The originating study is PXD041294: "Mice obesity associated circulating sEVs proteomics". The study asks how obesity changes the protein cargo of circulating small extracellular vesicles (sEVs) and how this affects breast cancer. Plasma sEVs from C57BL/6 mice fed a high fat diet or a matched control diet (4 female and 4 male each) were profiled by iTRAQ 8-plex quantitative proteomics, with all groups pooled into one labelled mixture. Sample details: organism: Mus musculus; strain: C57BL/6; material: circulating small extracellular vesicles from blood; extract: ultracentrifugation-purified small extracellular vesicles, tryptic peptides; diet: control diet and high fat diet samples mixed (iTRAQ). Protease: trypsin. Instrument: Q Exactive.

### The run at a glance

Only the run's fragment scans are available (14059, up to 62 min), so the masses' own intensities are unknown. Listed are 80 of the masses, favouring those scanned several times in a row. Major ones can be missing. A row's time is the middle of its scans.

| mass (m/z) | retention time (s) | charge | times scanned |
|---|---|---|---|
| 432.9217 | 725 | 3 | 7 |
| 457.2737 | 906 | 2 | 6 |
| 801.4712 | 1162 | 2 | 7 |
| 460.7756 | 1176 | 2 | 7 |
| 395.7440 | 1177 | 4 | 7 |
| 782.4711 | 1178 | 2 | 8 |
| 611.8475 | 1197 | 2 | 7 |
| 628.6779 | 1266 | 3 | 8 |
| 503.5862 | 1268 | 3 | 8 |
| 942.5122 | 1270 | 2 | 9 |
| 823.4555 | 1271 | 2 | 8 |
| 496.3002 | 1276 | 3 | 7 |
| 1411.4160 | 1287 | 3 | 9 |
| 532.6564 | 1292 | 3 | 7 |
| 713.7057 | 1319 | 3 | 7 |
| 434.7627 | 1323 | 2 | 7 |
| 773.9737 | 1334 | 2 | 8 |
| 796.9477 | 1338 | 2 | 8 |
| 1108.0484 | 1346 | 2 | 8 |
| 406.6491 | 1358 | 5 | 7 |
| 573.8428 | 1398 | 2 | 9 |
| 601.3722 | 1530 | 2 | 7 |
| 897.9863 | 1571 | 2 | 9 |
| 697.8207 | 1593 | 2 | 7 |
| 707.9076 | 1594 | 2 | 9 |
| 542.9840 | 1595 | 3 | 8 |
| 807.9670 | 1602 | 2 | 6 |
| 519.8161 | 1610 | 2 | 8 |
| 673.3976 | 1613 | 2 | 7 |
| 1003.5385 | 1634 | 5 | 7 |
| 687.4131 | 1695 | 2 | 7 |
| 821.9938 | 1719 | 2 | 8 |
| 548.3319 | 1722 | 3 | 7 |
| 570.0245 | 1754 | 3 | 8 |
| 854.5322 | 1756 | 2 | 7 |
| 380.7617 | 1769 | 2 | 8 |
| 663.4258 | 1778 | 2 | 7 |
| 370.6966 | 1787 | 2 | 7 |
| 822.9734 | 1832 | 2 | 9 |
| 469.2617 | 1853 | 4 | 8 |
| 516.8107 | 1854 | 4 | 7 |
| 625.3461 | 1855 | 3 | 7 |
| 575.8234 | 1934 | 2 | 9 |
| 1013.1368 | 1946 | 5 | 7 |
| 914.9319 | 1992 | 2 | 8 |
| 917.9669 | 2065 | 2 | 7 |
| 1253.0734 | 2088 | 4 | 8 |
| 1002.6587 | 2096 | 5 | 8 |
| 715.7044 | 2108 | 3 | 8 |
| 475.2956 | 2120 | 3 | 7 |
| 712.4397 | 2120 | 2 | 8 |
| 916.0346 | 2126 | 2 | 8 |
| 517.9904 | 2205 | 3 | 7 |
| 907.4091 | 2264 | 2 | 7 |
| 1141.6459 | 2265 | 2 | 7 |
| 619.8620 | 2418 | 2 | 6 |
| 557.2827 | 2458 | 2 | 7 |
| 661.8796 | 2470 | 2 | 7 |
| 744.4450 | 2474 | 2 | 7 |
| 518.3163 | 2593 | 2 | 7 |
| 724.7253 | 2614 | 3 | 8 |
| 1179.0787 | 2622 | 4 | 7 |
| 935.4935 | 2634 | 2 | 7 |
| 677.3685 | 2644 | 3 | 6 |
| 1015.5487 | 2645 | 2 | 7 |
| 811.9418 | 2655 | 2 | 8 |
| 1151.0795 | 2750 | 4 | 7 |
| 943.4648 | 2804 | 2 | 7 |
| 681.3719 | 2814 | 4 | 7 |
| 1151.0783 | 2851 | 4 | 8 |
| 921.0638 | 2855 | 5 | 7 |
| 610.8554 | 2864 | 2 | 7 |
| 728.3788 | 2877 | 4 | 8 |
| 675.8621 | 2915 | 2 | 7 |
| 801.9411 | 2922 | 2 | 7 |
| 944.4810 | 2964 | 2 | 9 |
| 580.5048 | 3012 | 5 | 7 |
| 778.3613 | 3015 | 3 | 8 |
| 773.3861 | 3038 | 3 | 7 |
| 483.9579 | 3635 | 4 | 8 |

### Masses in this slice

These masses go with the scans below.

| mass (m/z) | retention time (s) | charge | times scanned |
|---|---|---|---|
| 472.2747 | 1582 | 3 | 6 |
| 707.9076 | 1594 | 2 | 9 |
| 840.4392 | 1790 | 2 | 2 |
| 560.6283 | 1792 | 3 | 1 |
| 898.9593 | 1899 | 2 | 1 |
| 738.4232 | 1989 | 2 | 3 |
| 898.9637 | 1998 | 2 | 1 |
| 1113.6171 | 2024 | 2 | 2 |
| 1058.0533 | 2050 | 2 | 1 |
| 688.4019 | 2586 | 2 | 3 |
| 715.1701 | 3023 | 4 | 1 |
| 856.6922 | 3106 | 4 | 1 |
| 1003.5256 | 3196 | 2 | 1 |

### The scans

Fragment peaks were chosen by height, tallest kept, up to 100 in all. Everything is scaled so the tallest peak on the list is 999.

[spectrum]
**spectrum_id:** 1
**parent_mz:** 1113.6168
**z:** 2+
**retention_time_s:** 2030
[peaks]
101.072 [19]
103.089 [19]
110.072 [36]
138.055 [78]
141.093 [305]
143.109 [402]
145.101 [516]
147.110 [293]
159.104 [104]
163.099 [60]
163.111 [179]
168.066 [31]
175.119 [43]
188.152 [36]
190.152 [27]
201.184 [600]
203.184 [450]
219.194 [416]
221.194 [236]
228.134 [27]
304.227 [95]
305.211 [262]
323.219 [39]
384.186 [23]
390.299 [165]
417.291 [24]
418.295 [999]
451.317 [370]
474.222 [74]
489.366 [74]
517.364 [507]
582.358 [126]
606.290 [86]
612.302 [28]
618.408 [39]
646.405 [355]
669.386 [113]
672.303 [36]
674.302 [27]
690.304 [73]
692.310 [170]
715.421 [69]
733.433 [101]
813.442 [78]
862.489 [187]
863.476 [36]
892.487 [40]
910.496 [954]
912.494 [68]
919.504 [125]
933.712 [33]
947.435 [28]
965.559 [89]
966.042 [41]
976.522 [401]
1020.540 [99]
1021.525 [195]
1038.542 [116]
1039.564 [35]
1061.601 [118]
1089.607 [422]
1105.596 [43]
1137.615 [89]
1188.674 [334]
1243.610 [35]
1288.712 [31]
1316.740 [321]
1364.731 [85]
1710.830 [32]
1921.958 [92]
Assignments: 101.072 is imm(Q), 228.134 is internal-VQ, 305.211 is whole tag, 390.299 is a_1, 418.295 is b_1, 451.317 is y_1, 489.366 is a_2, 517.364 is b_2, 582.358 is y_2, 618.408 is a_3, 646.405 is b_3, 669.386 is y_3, 715.421 is b_4-H2O, 733.433 is b_4, 813.442 is y_5, 862.489 is b_5, 892.487 is y_6-H2O, 910.496 is y_6, 919.504 is b_6, 976.522 is b_7, 1020.540 is y_7-H2O, 1021.525 is y_7-NH3, 1089.607 is b_8, 1137.615 is y_8, 1188.674 is b_9, 1316.740 is b_10
Likeliest peptide: [iTRAQ8plex]-LVESEGGLVQPGSSMK[iTRAQ8plex]
Certainty: 99%
Also possible: -

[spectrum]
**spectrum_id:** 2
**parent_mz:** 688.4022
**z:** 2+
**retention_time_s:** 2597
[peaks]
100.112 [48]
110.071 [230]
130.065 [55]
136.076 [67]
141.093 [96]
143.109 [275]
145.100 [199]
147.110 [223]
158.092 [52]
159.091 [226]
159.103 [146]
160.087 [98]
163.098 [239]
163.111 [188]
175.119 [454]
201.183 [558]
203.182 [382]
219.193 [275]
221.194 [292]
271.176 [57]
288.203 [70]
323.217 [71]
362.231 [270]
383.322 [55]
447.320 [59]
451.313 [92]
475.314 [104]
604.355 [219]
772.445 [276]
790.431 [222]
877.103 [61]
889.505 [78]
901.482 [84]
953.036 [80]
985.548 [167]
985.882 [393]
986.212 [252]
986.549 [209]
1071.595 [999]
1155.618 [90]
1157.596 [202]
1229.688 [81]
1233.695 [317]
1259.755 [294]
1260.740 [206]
Assignments: 158.092 is y_1-NH3, 159.091 is imm(W), 175.119 is y_1, 271.176 is y_2-NH3, 288.203 is y_2, 362.231 is b_1, 447.320 is a_2, 475.314 is b_2, 604.355 is b_3, 772.445 is y_6, 790.431 is b_4, 889.505 is b_5, 901.482 is y_7
Likeliest peptide: [iTRAQ8plex]-GLEWVAQIR
Certainty: 99%
Also possible: -

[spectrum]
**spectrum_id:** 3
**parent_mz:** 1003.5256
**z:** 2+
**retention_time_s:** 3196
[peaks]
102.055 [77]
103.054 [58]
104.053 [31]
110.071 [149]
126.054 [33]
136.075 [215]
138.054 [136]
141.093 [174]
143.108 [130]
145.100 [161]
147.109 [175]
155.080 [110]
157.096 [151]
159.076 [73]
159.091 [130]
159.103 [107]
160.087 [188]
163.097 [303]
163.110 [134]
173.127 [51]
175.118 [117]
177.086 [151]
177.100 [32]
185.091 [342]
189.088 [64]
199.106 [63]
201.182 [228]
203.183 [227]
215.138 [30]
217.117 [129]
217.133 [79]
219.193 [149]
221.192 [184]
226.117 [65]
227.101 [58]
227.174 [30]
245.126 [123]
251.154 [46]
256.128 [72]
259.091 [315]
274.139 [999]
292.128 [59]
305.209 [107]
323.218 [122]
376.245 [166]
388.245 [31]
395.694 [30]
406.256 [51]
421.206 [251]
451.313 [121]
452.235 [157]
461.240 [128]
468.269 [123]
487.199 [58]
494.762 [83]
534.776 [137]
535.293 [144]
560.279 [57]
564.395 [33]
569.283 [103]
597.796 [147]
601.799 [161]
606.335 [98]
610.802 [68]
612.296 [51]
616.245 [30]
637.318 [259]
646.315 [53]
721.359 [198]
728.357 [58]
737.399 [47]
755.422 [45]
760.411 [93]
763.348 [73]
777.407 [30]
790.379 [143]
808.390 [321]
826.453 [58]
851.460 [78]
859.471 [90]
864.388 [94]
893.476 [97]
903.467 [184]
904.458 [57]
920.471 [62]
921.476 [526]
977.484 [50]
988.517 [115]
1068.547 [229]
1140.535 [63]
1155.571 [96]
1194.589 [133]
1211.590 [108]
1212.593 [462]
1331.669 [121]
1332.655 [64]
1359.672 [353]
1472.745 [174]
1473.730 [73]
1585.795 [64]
Assignments: 102.055 is imm(E), 159.076 is y_2-H2O, 177.086 is y_2, 256.128 is y_3-H2O, 274.139 is y_3, 292.128 is internal-FSG, 305.209 is whole tag, 406.256 is b_1, 421.206 is y_4, 535.293 is b_2, 606.335 is b_3, 721.359 is b_4, 790.379 is b_5-H2O, 808.390 is b_5, 851.460 is y_8, 893.476 is a_6, 903.467 is b_6-H2O, 920.471 is y_9-H2O, 921.476 is b_6, 1068.547 is b_7, 1155.571 is b_8, 1194.589 is b_9-H2O, 1212.593 is b_9, 1331.669 is a_10, 1359.672 is b_10, 1472.745 is b_11
Likeliest peptide: [iTRAQ8plex]-TEADSIFSGFLIFPSA
Certainty: 99%
Also possible: -

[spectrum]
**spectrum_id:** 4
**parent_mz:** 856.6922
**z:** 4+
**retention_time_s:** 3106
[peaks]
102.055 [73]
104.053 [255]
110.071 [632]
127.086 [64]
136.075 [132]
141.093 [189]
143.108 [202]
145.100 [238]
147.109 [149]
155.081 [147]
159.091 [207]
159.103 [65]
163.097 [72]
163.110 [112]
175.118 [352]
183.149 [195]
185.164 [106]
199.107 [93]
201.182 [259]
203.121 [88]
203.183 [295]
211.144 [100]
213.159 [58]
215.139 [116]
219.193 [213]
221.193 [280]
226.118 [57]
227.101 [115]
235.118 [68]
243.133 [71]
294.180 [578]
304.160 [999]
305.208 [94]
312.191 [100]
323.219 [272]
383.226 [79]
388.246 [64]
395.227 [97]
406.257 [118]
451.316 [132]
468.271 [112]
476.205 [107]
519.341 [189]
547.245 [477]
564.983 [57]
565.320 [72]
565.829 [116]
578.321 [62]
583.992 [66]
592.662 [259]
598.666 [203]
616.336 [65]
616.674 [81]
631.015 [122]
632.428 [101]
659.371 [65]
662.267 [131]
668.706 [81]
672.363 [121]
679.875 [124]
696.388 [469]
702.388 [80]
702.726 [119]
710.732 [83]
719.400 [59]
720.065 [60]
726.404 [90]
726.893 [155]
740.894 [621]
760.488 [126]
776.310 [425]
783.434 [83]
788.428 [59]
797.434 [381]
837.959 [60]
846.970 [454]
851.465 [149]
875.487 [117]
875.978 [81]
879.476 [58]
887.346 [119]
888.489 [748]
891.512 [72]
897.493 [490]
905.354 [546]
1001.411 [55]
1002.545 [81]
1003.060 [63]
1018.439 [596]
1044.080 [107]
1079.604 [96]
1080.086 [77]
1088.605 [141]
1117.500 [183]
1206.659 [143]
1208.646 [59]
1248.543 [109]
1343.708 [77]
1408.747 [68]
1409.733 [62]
Assignments: 102.055 is imm(E), 104.053 is imm(M), 110.071 is imm(H), 175.118 is y_1, 183.149 is internal-PL-CO, 185.164 is internal-IV-CO, 199.107 is internal-TP, 211.144 is internal-PL, 213.159 is internal-IV, 215.139 is internal-LT, 243.133 is internal-IE, 294.180 is internal-TPL-H2O, 304.160 is y_2, 305.208 is whole tag, 312.191 is internal-TPL, 383.226 is internal-PLTA, 406.257 is b_1, 476.205 is y_4, 519.341 is b_2, 547.245 is y_5, 564.983 is b_12³⁺, 565.320 is b_12³⁺ iso1, 598.666 is b_13³⁺, 631.015 is b_14³⁺, 632.428 is b_3, 662.267 is y_6, 668.706 is b_15³⁺, 672.363 is b_9²⁺, 702.388 is b_16³⁺, 702.726 is b_16³⁺ iso1, 740.894 is b_10²⁺, 760.488 is b_4, 776.310 is y_7, 788.428 is b_11-H2O²⁺, 797.434 is b_11²⁺, 837.959 is b_12-H2O²⁺, 846.970 is b_12²⁺, 887.346 is y_8-H2O, 888.489 is b_13-H2O²⁺, 891.512 is b_5, 897.493 is b_13²⁺, 905.354 is y_8, 1001.411 is y_9-NH3, 1002.545 is b_15²⁺, 1018.439 is y_9, 1044.080 is b_16-H2O²⁺, 1079.604 is b_17-H2O²⁺, 1080.086 is b_17-NH3²⁺, 1088.605 is b_17²⁺, 1117.500 is y_10, 1206.659 is b_8, 1248.543 is y_11, 1343.708 is b_9
Likeliest peptide: [iTRAQ8plex]-TILQMSLDHHIVTPLTAMVIENDAGDER
Certainty: 99%
Also possible: -

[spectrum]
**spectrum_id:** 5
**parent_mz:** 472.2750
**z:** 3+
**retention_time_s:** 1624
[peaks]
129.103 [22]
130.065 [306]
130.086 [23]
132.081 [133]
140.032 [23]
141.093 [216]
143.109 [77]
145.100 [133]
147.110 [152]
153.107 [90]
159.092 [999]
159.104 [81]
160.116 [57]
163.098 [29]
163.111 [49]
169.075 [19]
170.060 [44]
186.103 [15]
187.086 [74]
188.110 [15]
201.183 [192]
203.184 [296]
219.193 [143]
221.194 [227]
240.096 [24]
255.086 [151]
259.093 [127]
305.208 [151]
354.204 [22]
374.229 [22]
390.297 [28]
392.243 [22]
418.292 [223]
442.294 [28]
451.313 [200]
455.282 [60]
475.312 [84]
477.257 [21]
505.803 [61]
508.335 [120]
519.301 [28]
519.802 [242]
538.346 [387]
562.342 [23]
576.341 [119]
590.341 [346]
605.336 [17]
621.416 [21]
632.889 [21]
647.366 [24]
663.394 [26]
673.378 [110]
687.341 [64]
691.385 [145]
Assignments: 159.092 is imm(W), 305.208 is whole tag, 354.204 is y_3-NH3²⁺, 390.297 is a_1, 418.292 is b_1, 451.313 is y_1, 475.312 is b_2, 538.346 is y_2, 562.342 is a_3, 590.341 is b_3, 663.394 is a_4, 673.378 is b_4-H2O, 691.385 is b_4
Likeliest peptide: [iTRAQ8plex]-IGDTWSK[iTRAQ8plex]
Certainty: 98%
Also possible: -

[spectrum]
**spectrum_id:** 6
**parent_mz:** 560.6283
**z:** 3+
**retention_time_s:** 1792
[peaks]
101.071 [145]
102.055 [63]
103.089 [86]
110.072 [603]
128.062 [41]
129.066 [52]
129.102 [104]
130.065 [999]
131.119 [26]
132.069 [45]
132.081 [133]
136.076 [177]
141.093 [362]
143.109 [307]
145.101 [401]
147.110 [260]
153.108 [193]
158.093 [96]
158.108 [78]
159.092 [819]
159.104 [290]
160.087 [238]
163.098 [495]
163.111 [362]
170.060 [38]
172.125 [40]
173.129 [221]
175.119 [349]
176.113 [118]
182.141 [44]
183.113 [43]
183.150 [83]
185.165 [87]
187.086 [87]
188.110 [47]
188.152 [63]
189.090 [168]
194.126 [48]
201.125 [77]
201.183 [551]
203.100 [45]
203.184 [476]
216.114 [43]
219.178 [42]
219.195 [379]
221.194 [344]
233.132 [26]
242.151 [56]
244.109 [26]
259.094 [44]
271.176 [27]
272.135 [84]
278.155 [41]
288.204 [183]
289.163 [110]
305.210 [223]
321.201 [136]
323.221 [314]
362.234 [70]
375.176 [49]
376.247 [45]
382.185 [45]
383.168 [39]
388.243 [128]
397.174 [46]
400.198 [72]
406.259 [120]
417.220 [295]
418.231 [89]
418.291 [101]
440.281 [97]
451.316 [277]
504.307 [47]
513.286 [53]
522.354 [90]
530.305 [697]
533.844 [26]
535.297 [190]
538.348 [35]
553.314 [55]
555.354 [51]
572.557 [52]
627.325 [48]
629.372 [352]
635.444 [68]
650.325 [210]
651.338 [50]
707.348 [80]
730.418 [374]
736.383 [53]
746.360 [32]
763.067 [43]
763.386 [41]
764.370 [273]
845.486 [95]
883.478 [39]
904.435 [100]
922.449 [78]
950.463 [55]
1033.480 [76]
Assignments: 101.071 is imm(Q), 102.055 is imm(E), 158.093 is y_1-NH3, 159.092 is imm(W), 175.119 is y_1, 272.135 is y_2-NH3, 289.163 is y_2, 305.210 is whole tag, 400.198 is y_3-NH3, 406.259 is b_1, 417.220 is y_3, 513.286 is y_4-NH3, 530.305 is y_4, 535.297 is b_2, 629.372 is y_5, 650.325 is b_3, 707.348 is b_4, 730.418 is y_6, 746.360 is b_5-H2O, 764.370 is b_5, 922.449 is a_6, 950.463 is b_6, 1033.480 is b_7-H2O
Likeliest peptide: [iTRAQ8plex]-TEN[Deamidated]GGWTVIQNR
Certainty: 99%
Also possible: -

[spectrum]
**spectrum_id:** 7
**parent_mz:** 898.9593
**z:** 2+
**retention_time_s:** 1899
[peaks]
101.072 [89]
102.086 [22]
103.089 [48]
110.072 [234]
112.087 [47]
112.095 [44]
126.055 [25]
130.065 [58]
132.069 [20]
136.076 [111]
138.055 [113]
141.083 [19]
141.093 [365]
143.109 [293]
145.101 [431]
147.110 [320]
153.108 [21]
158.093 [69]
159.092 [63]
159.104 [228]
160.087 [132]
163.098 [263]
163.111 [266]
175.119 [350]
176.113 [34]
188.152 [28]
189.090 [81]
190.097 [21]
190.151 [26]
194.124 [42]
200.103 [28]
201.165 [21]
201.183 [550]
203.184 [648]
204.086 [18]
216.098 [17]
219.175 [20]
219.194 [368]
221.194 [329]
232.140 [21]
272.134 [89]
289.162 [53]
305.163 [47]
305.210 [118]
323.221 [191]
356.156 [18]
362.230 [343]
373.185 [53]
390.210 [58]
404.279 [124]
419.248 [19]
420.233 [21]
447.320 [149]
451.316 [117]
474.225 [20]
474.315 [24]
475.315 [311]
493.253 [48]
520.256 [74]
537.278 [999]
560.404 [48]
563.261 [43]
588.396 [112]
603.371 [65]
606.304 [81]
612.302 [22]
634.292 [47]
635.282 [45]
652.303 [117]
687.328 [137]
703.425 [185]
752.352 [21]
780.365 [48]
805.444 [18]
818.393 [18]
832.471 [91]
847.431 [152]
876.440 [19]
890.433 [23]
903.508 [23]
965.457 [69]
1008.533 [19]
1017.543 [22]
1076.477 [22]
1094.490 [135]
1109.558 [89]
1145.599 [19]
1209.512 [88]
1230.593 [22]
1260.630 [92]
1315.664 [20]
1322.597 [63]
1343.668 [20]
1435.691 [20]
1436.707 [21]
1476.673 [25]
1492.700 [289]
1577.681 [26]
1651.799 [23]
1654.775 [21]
Assignments: 101.072 is imm(Q), 112.087 is imm(R-NH3), 158.093 is y_1-NH3, 175.119 is y_1, 272.134 is y_2-NH3, 289.162 is y_2, 305.210 is whole tag, 362.230 is b_1, 373.185 is y_3-NH3, 390.210 is y_3, 447.320 is a_2, 474.225 is y_8-H2O²⁺, 475.315 is b_2, 520.256 is y_4-NH3, 537.278 is y_4, 560.404 is a_3, 588.396 is b_3, 634.292 is y_5-H2O, 635.282 is y_5-NH3, 652.303 is y_5, 703.425 is b_4, 780.365 is y_6, 832.471 is b_5, 890.433 is p-NH3²⁺, 903.508 is b_6, 965.457 is y_8, 1017.543 is b_7, 1076.477 is y_9-H2O, 1094.490 is y_9, 1145.599 is b_8, 1209.512 is y_10, 1260.630 is b_9, 1322.597 is y_11, 1435.691 is y_12
Likeliest peptide: [iTRAQ8plex]-GLIDEANQDFTNR
Certainty: 99%
Also possible: -

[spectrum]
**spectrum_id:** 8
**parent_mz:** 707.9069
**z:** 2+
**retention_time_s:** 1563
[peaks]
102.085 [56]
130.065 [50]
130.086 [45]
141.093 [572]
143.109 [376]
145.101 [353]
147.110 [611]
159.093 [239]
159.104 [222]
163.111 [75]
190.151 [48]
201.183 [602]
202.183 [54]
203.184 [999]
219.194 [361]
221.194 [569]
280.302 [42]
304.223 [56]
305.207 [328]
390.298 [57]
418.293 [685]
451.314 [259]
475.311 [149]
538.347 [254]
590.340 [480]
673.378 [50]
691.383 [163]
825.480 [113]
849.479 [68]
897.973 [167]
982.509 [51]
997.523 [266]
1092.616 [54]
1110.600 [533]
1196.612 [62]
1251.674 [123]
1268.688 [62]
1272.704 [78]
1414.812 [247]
The same neutral mass as scan 5, at another charge. The peaks in common include that scan's b_1, b_2, b_3, b_4, y_1 and y_2.
Assignments: 159.093 is imm(W), 305.207 is whole tag, 390.298 is a_1, 418.293 is b_1, 451.314 is y_1, 475.311 is b_2, 538.347 is y_2, 590.340 is b_3, 673.378 is b_4-H2O, 691.383 is b_4, 825.480 is y_4, 997.523 is y_6
Likeliest peptide: [iTRAQ8plex]-IGDTWSK[iTRAQ8plex]
Certainty: 99%
Also possible: -

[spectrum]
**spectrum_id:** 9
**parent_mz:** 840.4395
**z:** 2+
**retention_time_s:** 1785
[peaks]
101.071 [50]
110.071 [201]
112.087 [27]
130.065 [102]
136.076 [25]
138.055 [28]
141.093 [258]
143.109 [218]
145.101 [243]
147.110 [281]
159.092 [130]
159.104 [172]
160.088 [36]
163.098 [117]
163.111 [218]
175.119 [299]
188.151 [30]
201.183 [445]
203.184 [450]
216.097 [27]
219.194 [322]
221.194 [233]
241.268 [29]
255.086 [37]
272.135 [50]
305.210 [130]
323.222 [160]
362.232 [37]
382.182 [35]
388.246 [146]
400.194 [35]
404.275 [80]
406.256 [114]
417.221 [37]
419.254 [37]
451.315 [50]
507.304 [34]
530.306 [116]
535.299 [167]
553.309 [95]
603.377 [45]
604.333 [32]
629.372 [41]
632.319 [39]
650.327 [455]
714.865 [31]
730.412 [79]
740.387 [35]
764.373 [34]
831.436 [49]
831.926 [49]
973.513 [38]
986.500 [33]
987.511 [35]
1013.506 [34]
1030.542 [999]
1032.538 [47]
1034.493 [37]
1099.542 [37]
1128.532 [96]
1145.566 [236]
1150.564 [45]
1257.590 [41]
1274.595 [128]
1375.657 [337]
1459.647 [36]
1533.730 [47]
Same neutral mass as scan 6, in a different charge state and at about the same time. The peaks in common include that scan's b_2, b_3, b_5, y_1, y_3, y_4, y_5 and y_6.
Assignments: 101.071 is imm(Q), 112.087 is imm(R-NH3), 159.092 is imm(W), 175.119 is y_1, 272.135 is y_2-NH3, 305.210 is whole tag, 400.194 is y_3-NH3, 406.256 is b_1, 417.221 is y_3, 507.304 is a_2, 530.306 is y_4, 535.299 is b_2, 629.372 is y_5, 632.319 is b_3-H2O, 650.327 is b_3, 730.412 is y_6, 764.373 is b_5, 831.436 is p-H2O²⁺, 831.926 is p-NH3²⁺, 973.513 is y_8, 1013.506 is y_9-NH3, 1030.542 is y_9, 1034.493 is b_7-NH3, 1128.532 is y_10-NH3, 1145.566 is y_10, 1150.564 is b_8, 1257.590 is y_11-NH3, 1274.595 is y_11
Likeliest peptide: [iTRAQ8plex]-TEN[Deamidated]GGWTVIQNR
Certainty: 99%
Also possible: -

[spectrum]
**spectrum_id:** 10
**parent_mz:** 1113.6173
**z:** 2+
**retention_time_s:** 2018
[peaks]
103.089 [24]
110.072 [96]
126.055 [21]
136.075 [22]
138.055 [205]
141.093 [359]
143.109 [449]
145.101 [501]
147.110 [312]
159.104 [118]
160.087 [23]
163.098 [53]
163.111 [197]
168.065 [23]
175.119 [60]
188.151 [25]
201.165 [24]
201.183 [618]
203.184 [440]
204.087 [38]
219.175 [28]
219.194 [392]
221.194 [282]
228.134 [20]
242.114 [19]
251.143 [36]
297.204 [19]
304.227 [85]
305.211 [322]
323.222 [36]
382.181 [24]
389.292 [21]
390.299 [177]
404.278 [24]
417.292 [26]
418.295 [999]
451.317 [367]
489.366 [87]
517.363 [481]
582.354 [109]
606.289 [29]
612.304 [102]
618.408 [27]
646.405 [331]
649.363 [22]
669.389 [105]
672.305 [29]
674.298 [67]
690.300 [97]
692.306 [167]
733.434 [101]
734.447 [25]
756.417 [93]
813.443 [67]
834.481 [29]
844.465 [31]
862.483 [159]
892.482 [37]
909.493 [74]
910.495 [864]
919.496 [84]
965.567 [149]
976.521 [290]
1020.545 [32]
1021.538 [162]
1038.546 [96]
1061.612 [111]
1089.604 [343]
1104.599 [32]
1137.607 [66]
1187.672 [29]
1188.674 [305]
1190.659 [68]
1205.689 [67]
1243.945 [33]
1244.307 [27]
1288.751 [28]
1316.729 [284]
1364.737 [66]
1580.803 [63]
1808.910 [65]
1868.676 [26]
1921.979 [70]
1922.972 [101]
The same precursor as scan 1 and at about the same time. Shared peaks include that scan's b_9, b_10, y_1, y_2, y_3, y_5, y_6 and y_8.
Assignments: 228.134 is internal-VQ, 242.114 is internal-PGS, 305.211 is whole tag, 390.299 is a_1, 418.295 is b_1, 451.317 is y_1, 489.366 is a_2, 517.363 is b_2, 582.354 is y_2, 618.408 is a_3, 646.405 is b_3, 669.389 is y_3, 733.434 is b_4, 756.417 is y_4, 813.443 is y_5, 834.481 is a_5, 844.465 is b_5-H2O, 862.483 is b_5, 892.482 is y_6-H2O, 910.495 is y_6, 919.496 is b_6, 976.521 is b_7, 1020.545 is y_7-H2O, 1021.538 is y_7-NH3, 1038.546 is y_7, 1061.612 is a_8, 1089.604 is b_8, 1104.599 is p-H2O²⁺, 1137.607 is y_8, 1188.674 is b_9, 1316.729 is b_10, 1364.737 is y_11, 1580.803 is y_13, 1808.910 is y_15
Likeliest peptide: [iTRAQ8plex]-LVESEGGLVQPGSSMK[iTRAQ8plex]
Certainty: 99%
Also possible: -

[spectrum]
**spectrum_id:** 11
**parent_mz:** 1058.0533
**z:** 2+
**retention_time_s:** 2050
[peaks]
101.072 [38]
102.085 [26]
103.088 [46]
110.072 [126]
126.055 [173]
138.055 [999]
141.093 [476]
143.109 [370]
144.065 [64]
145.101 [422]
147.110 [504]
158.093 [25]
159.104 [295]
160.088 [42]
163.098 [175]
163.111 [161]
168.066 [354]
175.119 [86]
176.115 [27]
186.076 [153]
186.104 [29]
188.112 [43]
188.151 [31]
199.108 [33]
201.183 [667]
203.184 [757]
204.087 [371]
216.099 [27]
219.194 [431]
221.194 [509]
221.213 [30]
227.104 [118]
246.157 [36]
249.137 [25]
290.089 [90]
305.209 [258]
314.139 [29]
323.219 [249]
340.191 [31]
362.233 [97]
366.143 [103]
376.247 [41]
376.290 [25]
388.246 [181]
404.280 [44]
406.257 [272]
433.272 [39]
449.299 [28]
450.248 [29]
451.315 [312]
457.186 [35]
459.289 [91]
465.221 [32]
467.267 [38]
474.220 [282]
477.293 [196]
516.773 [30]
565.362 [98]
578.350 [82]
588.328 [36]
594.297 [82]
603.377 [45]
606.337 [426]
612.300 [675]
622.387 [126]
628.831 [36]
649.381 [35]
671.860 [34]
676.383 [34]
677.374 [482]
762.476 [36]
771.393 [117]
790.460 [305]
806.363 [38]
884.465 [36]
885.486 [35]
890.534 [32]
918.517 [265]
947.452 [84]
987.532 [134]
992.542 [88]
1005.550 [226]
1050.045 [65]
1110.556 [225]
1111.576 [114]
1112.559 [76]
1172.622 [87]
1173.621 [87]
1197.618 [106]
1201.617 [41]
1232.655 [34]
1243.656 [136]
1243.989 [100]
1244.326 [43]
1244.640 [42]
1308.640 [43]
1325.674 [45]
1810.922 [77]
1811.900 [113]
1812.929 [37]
Assignments: 101.072 is imm(Q), 406.257 is b_1, 449.299 is a_2, 451.315 is y_1, 459.289 is b_2-H2O, 477.293 is b_2, 565.362 is y_2, 578.350 is a_3, 588.328 is b_3-H2O, 606.337 is b_3, 622.387 is y_3, 649.381 is a_4, 677.374 is b_4, 771.393 is y_4, 790.460 is b_5, 884.465 is y_5, 918.517 is b_6, 987.532 is b_7-H2O, 1005.550 is b_7, 1110.556 is y_7, 1308.640 is y_9-NH3, 1325.674 is y_9
Likeliest peptide: [+304.2054]-TAEALQSPELC[+45.9877]GNK[+304.2054]
Certainty: 90%
Also possible: -

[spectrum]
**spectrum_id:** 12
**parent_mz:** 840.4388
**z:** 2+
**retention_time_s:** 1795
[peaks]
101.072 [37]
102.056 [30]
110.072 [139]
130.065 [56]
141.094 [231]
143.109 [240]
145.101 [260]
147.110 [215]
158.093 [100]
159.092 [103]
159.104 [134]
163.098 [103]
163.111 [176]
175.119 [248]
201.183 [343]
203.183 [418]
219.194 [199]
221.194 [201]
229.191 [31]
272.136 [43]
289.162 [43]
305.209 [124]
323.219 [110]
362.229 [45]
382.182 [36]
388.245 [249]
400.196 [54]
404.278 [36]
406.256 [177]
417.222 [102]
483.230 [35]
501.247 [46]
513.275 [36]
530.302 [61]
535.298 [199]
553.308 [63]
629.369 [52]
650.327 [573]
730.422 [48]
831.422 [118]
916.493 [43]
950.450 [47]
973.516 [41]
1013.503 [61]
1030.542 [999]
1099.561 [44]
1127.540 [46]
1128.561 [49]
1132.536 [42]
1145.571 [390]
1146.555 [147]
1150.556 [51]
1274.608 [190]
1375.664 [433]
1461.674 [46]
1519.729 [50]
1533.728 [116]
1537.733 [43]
Same neutral mass as scan 6, at another charge and at about the same time. Recurring here: that scan's b_3, b_6, y_1, y_2, y_3, y_4, y_5 and y_6.
Assignments: 101.072 is imm(Q), 102.056 is imm(E), 158.093 is y_1-NH3, 159.092 is imm(W), 175.119 is y_1, 272.136 is y_2-NH3, 289.162 is y_2, 305.209 is whole tag, 400.196 is y_3-NH3, 406.256 is b_1, 417.222 is y_3, 513.275 is y_4-NH3, 530.302 is y_4, 535.298 is b_2, 629.369 is y_5, 650.327 is b_3, 730.422 is y_6, 831.422 is p-H2O²⁺, 916.493 is y_7, 950.450 is b_6, 973.516 is y_8, 1013.503 is y_9-NH3, 1030.542 is y_9, 1127.540 is y_10-H2O, 1128.561 is y_10-NH3, 1132.536 is b_8-H2O, 1145.571 is y_10, 1150.556 is b_8, 1274.608 is y_11
Likeliest peptide: [iTRAQ8plex]-TEN[Deamidated]GGWTVIQNR
Certainty: 99%
Also possible: -

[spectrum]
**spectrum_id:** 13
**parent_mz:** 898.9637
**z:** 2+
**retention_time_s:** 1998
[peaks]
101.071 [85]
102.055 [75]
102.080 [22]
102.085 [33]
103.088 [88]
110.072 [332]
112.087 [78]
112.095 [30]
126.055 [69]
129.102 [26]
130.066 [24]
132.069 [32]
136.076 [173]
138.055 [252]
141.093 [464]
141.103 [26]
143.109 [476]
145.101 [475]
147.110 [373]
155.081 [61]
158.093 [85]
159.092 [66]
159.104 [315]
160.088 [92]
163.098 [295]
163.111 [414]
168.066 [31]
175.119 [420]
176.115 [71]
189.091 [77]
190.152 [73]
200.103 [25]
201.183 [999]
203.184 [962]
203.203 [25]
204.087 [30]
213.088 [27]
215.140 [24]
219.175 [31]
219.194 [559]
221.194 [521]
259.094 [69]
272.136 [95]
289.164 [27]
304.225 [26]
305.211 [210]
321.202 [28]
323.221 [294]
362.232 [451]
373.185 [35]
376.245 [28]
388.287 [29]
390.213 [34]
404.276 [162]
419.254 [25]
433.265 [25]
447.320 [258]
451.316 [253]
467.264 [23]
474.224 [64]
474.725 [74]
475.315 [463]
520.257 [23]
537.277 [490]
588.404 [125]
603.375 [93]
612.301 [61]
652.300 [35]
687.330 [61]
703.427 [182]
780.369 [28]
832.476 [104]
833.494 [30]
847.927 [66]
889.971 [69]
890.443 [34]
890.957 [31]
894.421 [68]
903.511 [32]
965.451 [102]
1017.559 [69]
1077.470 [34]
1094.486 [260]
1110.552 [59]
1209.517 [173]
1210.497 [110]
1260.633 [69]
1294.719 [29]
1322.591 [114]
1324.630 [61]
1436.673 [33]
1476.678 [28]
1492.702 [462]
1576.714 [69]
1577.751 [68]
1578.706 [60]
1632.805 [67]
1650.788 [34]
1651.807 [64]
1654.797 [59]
Same precursor as scan 7, but 2 min later. Recurring here: scan 7's y_3, y_4, y_5, y_6, y_8, y_9, y_10 and y_11.
Assignments: 101.071 is imm(Q), 102.055 is imm(E), 112.087 is imm(R-NH3), 158.093 is y_1-NH3, 175.119 is y_1, 272.136 is y_2-NH3, 289.164 is y_2, 305.211 is whole tag, 362.232 is b_1, 373.185 is y_3-NH3, 390.213 is y_3, 447.320 is a_2, 474.224 is y_8-H2O²⁺, 474.725 is y_8-H2O²⁺ iso1, 475.315 is b_2, 520.257 is y_4-NH3, 537.277 is y_4, 588.404 is b_3, 652.300 is y_5, 703.427 is b_4, 780.369 is y_6, 832.476 is b_5, 890.443 is p-NH3²⁺, 894.421 is y_7, 903.511 is b_6, 965.451 is y_8, 1017.559 is b_7, 1077.470 is y_9-NH3, 1094.486 is y_9, 1209.517 is y_10, 1260.633 is b_9, 1322.591 is y_11
Likeliest peptide: [iTRAQ8plex]-GLIDEANQDFTNR
Certainty: 90%
Also possible: -

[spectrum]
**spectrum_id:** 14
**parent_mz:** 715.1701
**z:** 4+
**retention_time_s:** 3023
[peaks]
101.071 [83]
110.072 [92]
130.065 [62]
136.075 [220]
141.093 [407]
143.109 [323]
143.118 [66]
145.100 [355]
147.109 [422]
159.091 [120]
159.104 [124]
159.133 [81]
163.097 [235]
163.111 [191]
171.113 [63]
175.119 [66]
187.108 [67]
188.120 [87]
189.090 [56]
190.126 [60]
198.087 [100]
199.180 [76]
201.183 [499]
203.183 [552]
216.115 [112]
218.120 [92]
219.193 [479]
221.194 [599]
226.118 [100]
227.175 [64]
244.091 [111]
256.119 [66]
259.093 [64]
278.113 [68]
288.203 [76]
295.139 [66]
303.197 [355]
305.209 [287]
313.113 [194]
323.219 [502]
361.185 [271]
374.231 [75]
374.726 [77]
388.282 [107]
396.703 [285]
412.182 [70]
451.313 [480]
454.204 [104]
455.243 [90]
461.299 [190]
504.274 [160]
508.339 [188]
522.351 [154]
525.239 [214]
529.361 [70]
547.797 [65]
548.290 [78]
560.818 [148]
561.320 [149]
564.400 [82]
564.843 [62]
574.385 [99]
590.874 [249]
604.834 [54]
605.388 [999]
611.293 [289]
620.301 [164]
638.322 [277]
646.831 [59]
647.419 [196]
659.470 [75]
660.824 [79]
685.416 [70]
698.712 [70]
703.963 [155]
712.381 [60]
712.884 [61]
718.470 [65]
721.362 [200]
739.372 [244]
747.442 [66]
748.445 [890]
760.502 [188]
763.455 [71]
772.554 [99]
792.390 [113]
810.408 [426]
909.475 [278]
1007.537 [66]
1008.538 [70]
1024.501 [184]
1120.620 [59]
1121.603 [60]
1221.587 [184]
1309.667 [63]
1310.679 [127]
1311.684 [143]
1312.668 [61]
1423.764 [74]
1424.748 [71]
Assignments: 101.071 is imm(Q), 305.209 is whole tag, 374.726 is y_4²⁺, 451.313 is y_1, 454.204 is b_1, 522.351 is y_2, 525.239 is b_2, 590.874 is y_5²⁺, 638.322 is b_3, 647.419 is y_6²⁺, 659.470 is internal-LLK[+304.2054], 703.963 is y_7²⁺, 721.362 is b_4-H2O, 739.372 is b_4, 748.445 is y_4, 760.502 is y_8²⁺, 772.554 is internal-LLLK[+304.2054], 792.390 is b_5-H2O, 810.408 is b_5, 909.475 is b_6, 1024.501 is b_7, 1221.587 is b_9-H2O
Likeliest peptide: [+304.2054]-C[+45.9877]ALTAVDQSVLLLK[+304.2054]PEAK[+304.2054]
Certainty: 90%
Also possible: -

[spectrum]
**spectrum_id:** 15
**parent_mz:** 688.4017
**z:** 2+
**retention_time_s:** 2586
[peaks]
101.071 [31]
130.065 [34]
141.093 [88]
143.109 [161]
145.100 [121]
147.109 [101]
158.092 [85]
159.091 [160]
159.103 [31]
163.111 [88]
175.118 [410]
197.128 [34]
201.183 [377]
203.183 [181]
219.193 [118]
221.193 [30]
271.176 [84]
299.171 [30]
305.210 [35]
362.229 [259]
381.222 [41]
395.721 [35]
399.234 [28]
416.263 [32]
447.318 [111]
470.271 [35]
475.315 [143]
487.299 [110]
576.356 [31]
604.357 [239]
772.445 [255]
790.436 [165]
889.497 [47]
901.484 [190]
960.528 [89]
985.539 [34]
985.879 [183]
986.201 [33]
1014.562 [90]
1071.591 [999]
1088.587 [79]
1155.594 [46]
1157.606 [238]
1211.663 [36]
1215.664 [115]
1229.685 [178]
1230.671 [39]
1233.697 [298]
The same precursor as scan 2 and at about the same time. Shared peaks include scan 2's b_1, b_2, b_3, b_4, b_5, y_1, y_6 and y_7.
Assignments: 101.071 is imm(Q), 158.092 is y_1-NH3, 159.091 is imm(W), 175.118 is y_1, 271.176 is y_2-NH3, 299.171 is internal-VAQ, 305.210 is whole tag, 362.229 is b_1, 399.234 is y_3-NH3, 416.263 is y_3, 447.318 is a_2, 470.271 is y_4-NH3, 475.315 is b_2, 487.299 is y_4, 576.356 is a_3, 604.357 is b_3, 772.445 is y_6, 790.436 is b_4, 889.497 is b_5, 901.484 is y_7, 960.528 is b_6, 1014.562 is y_8, 1071.591 is b_7-NH3, 1088.587 is b_7
Likeliest peptide: [iTRAQ8plex]-GLEWVAQIR
Certainty: 99%
Also possible: -

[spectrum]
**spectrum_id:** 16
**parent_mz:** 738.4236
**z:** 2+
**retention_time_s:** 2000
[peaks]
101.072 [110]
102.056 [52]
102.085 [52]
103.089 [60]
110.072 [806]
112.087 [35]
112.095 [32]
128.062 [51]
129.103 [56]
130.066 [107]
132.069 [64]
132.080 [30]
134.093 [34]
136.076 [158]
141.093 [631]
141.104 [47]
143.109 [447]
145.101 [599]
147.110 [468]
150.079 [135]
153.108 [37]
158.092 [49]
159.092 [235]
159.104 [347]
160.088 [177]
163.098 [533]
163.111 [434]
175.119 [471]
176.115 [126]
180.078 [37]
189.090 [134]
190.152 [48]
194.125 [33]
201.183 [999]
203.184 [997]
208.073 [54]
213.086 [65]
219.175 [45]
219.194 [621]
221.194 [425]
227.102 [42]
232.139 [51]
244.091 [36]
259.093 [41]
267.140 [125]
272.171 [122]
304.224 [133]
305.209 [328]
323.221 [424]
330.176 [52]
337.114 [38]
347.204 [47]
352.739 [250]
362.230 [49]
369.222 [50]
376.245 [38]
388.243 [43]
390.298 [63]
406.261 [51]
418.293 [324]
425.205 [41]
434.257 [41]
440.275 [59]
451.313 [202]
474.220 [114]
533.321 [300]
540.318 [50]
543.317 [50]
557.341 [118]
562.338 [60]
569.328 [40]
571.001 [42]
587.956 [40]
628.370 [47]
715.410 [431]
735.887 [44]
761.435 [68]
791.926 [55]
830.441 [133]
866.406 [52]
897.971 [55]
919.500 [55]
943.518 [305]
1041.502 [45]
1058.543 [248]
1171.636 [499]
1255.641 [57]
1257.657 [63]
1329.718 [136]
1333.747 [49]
Assignments: 112.087 is imm(R-NH3), 158.092 is y_1-NH3, 175.119 is y_1, 305.209 is whole tag, 330.176 is y_3-NH3, 347.204 is y_3, 390.298 is a_1, 418.293 is b_1, 533.321 is b_2, 540.318 is y_5-NH3, 557.341 is y_5, 628.370 is y_6, 715.410 is y_7, 761.435 is b_4, 830.441 is y_8, 919.500 is b_6, 943.518 is y_9, 1058.543 is y_10
Likeliest peptide: [iTRAQ8plex]-LDIDSAPITAR
Certainty: 99%
Also possible: -

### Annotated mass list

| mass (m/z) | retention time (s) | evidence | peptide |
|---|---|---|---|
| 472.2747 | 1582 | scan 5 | [iTRAQ8plex]-IGDTWSK[iTRAQ8plex] |
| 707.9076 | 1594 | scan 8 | [iTRAQ8plex]-IGDTWSK[iTRAQ8plex] |
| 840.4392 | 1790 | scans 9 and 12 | [iTRAQ8plex]-TEN[Deamidated]GGWTVIQNR |
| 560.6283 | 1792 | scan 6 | [iTRAQ8plex]-TEN[Deamidated]GGWTVIQNR |
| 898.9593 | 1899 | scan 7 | [iTRAQ8plex]-GLIDEANQDFTNR |
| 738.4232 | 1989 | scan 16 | [iTRAQ8plex]-LDIDSAPITAR |
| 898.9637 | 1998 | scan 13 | [iTRAQ8plex]-GLIDEANQDFTNR |
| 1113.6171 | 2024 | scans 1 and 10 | [iTRAQ8plex]-LVESEGGLVQPGSSMK[iTRAQ8plex] |
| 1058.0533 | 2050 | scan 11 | [+304.2054]-TAEALQSPELC[+45.9877]GNK[+304.2054] |
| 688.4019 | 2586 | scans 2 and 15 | [iTRAQ8plex]-GLEWVAQIR |
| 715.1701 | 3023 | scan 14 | [+304.2054]-C[+45.9877]ALTAVDQSVLLLK[+304.2054]PEAK[+304.2054] |
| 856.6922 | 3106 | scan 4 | [iTRAQ8plex]-TILQMSLDHHIVTPLTAMVIENDAGDER |
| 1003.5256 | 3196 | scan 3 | [iTRAQ8plex]-TEADSIFSGFLIFPSA |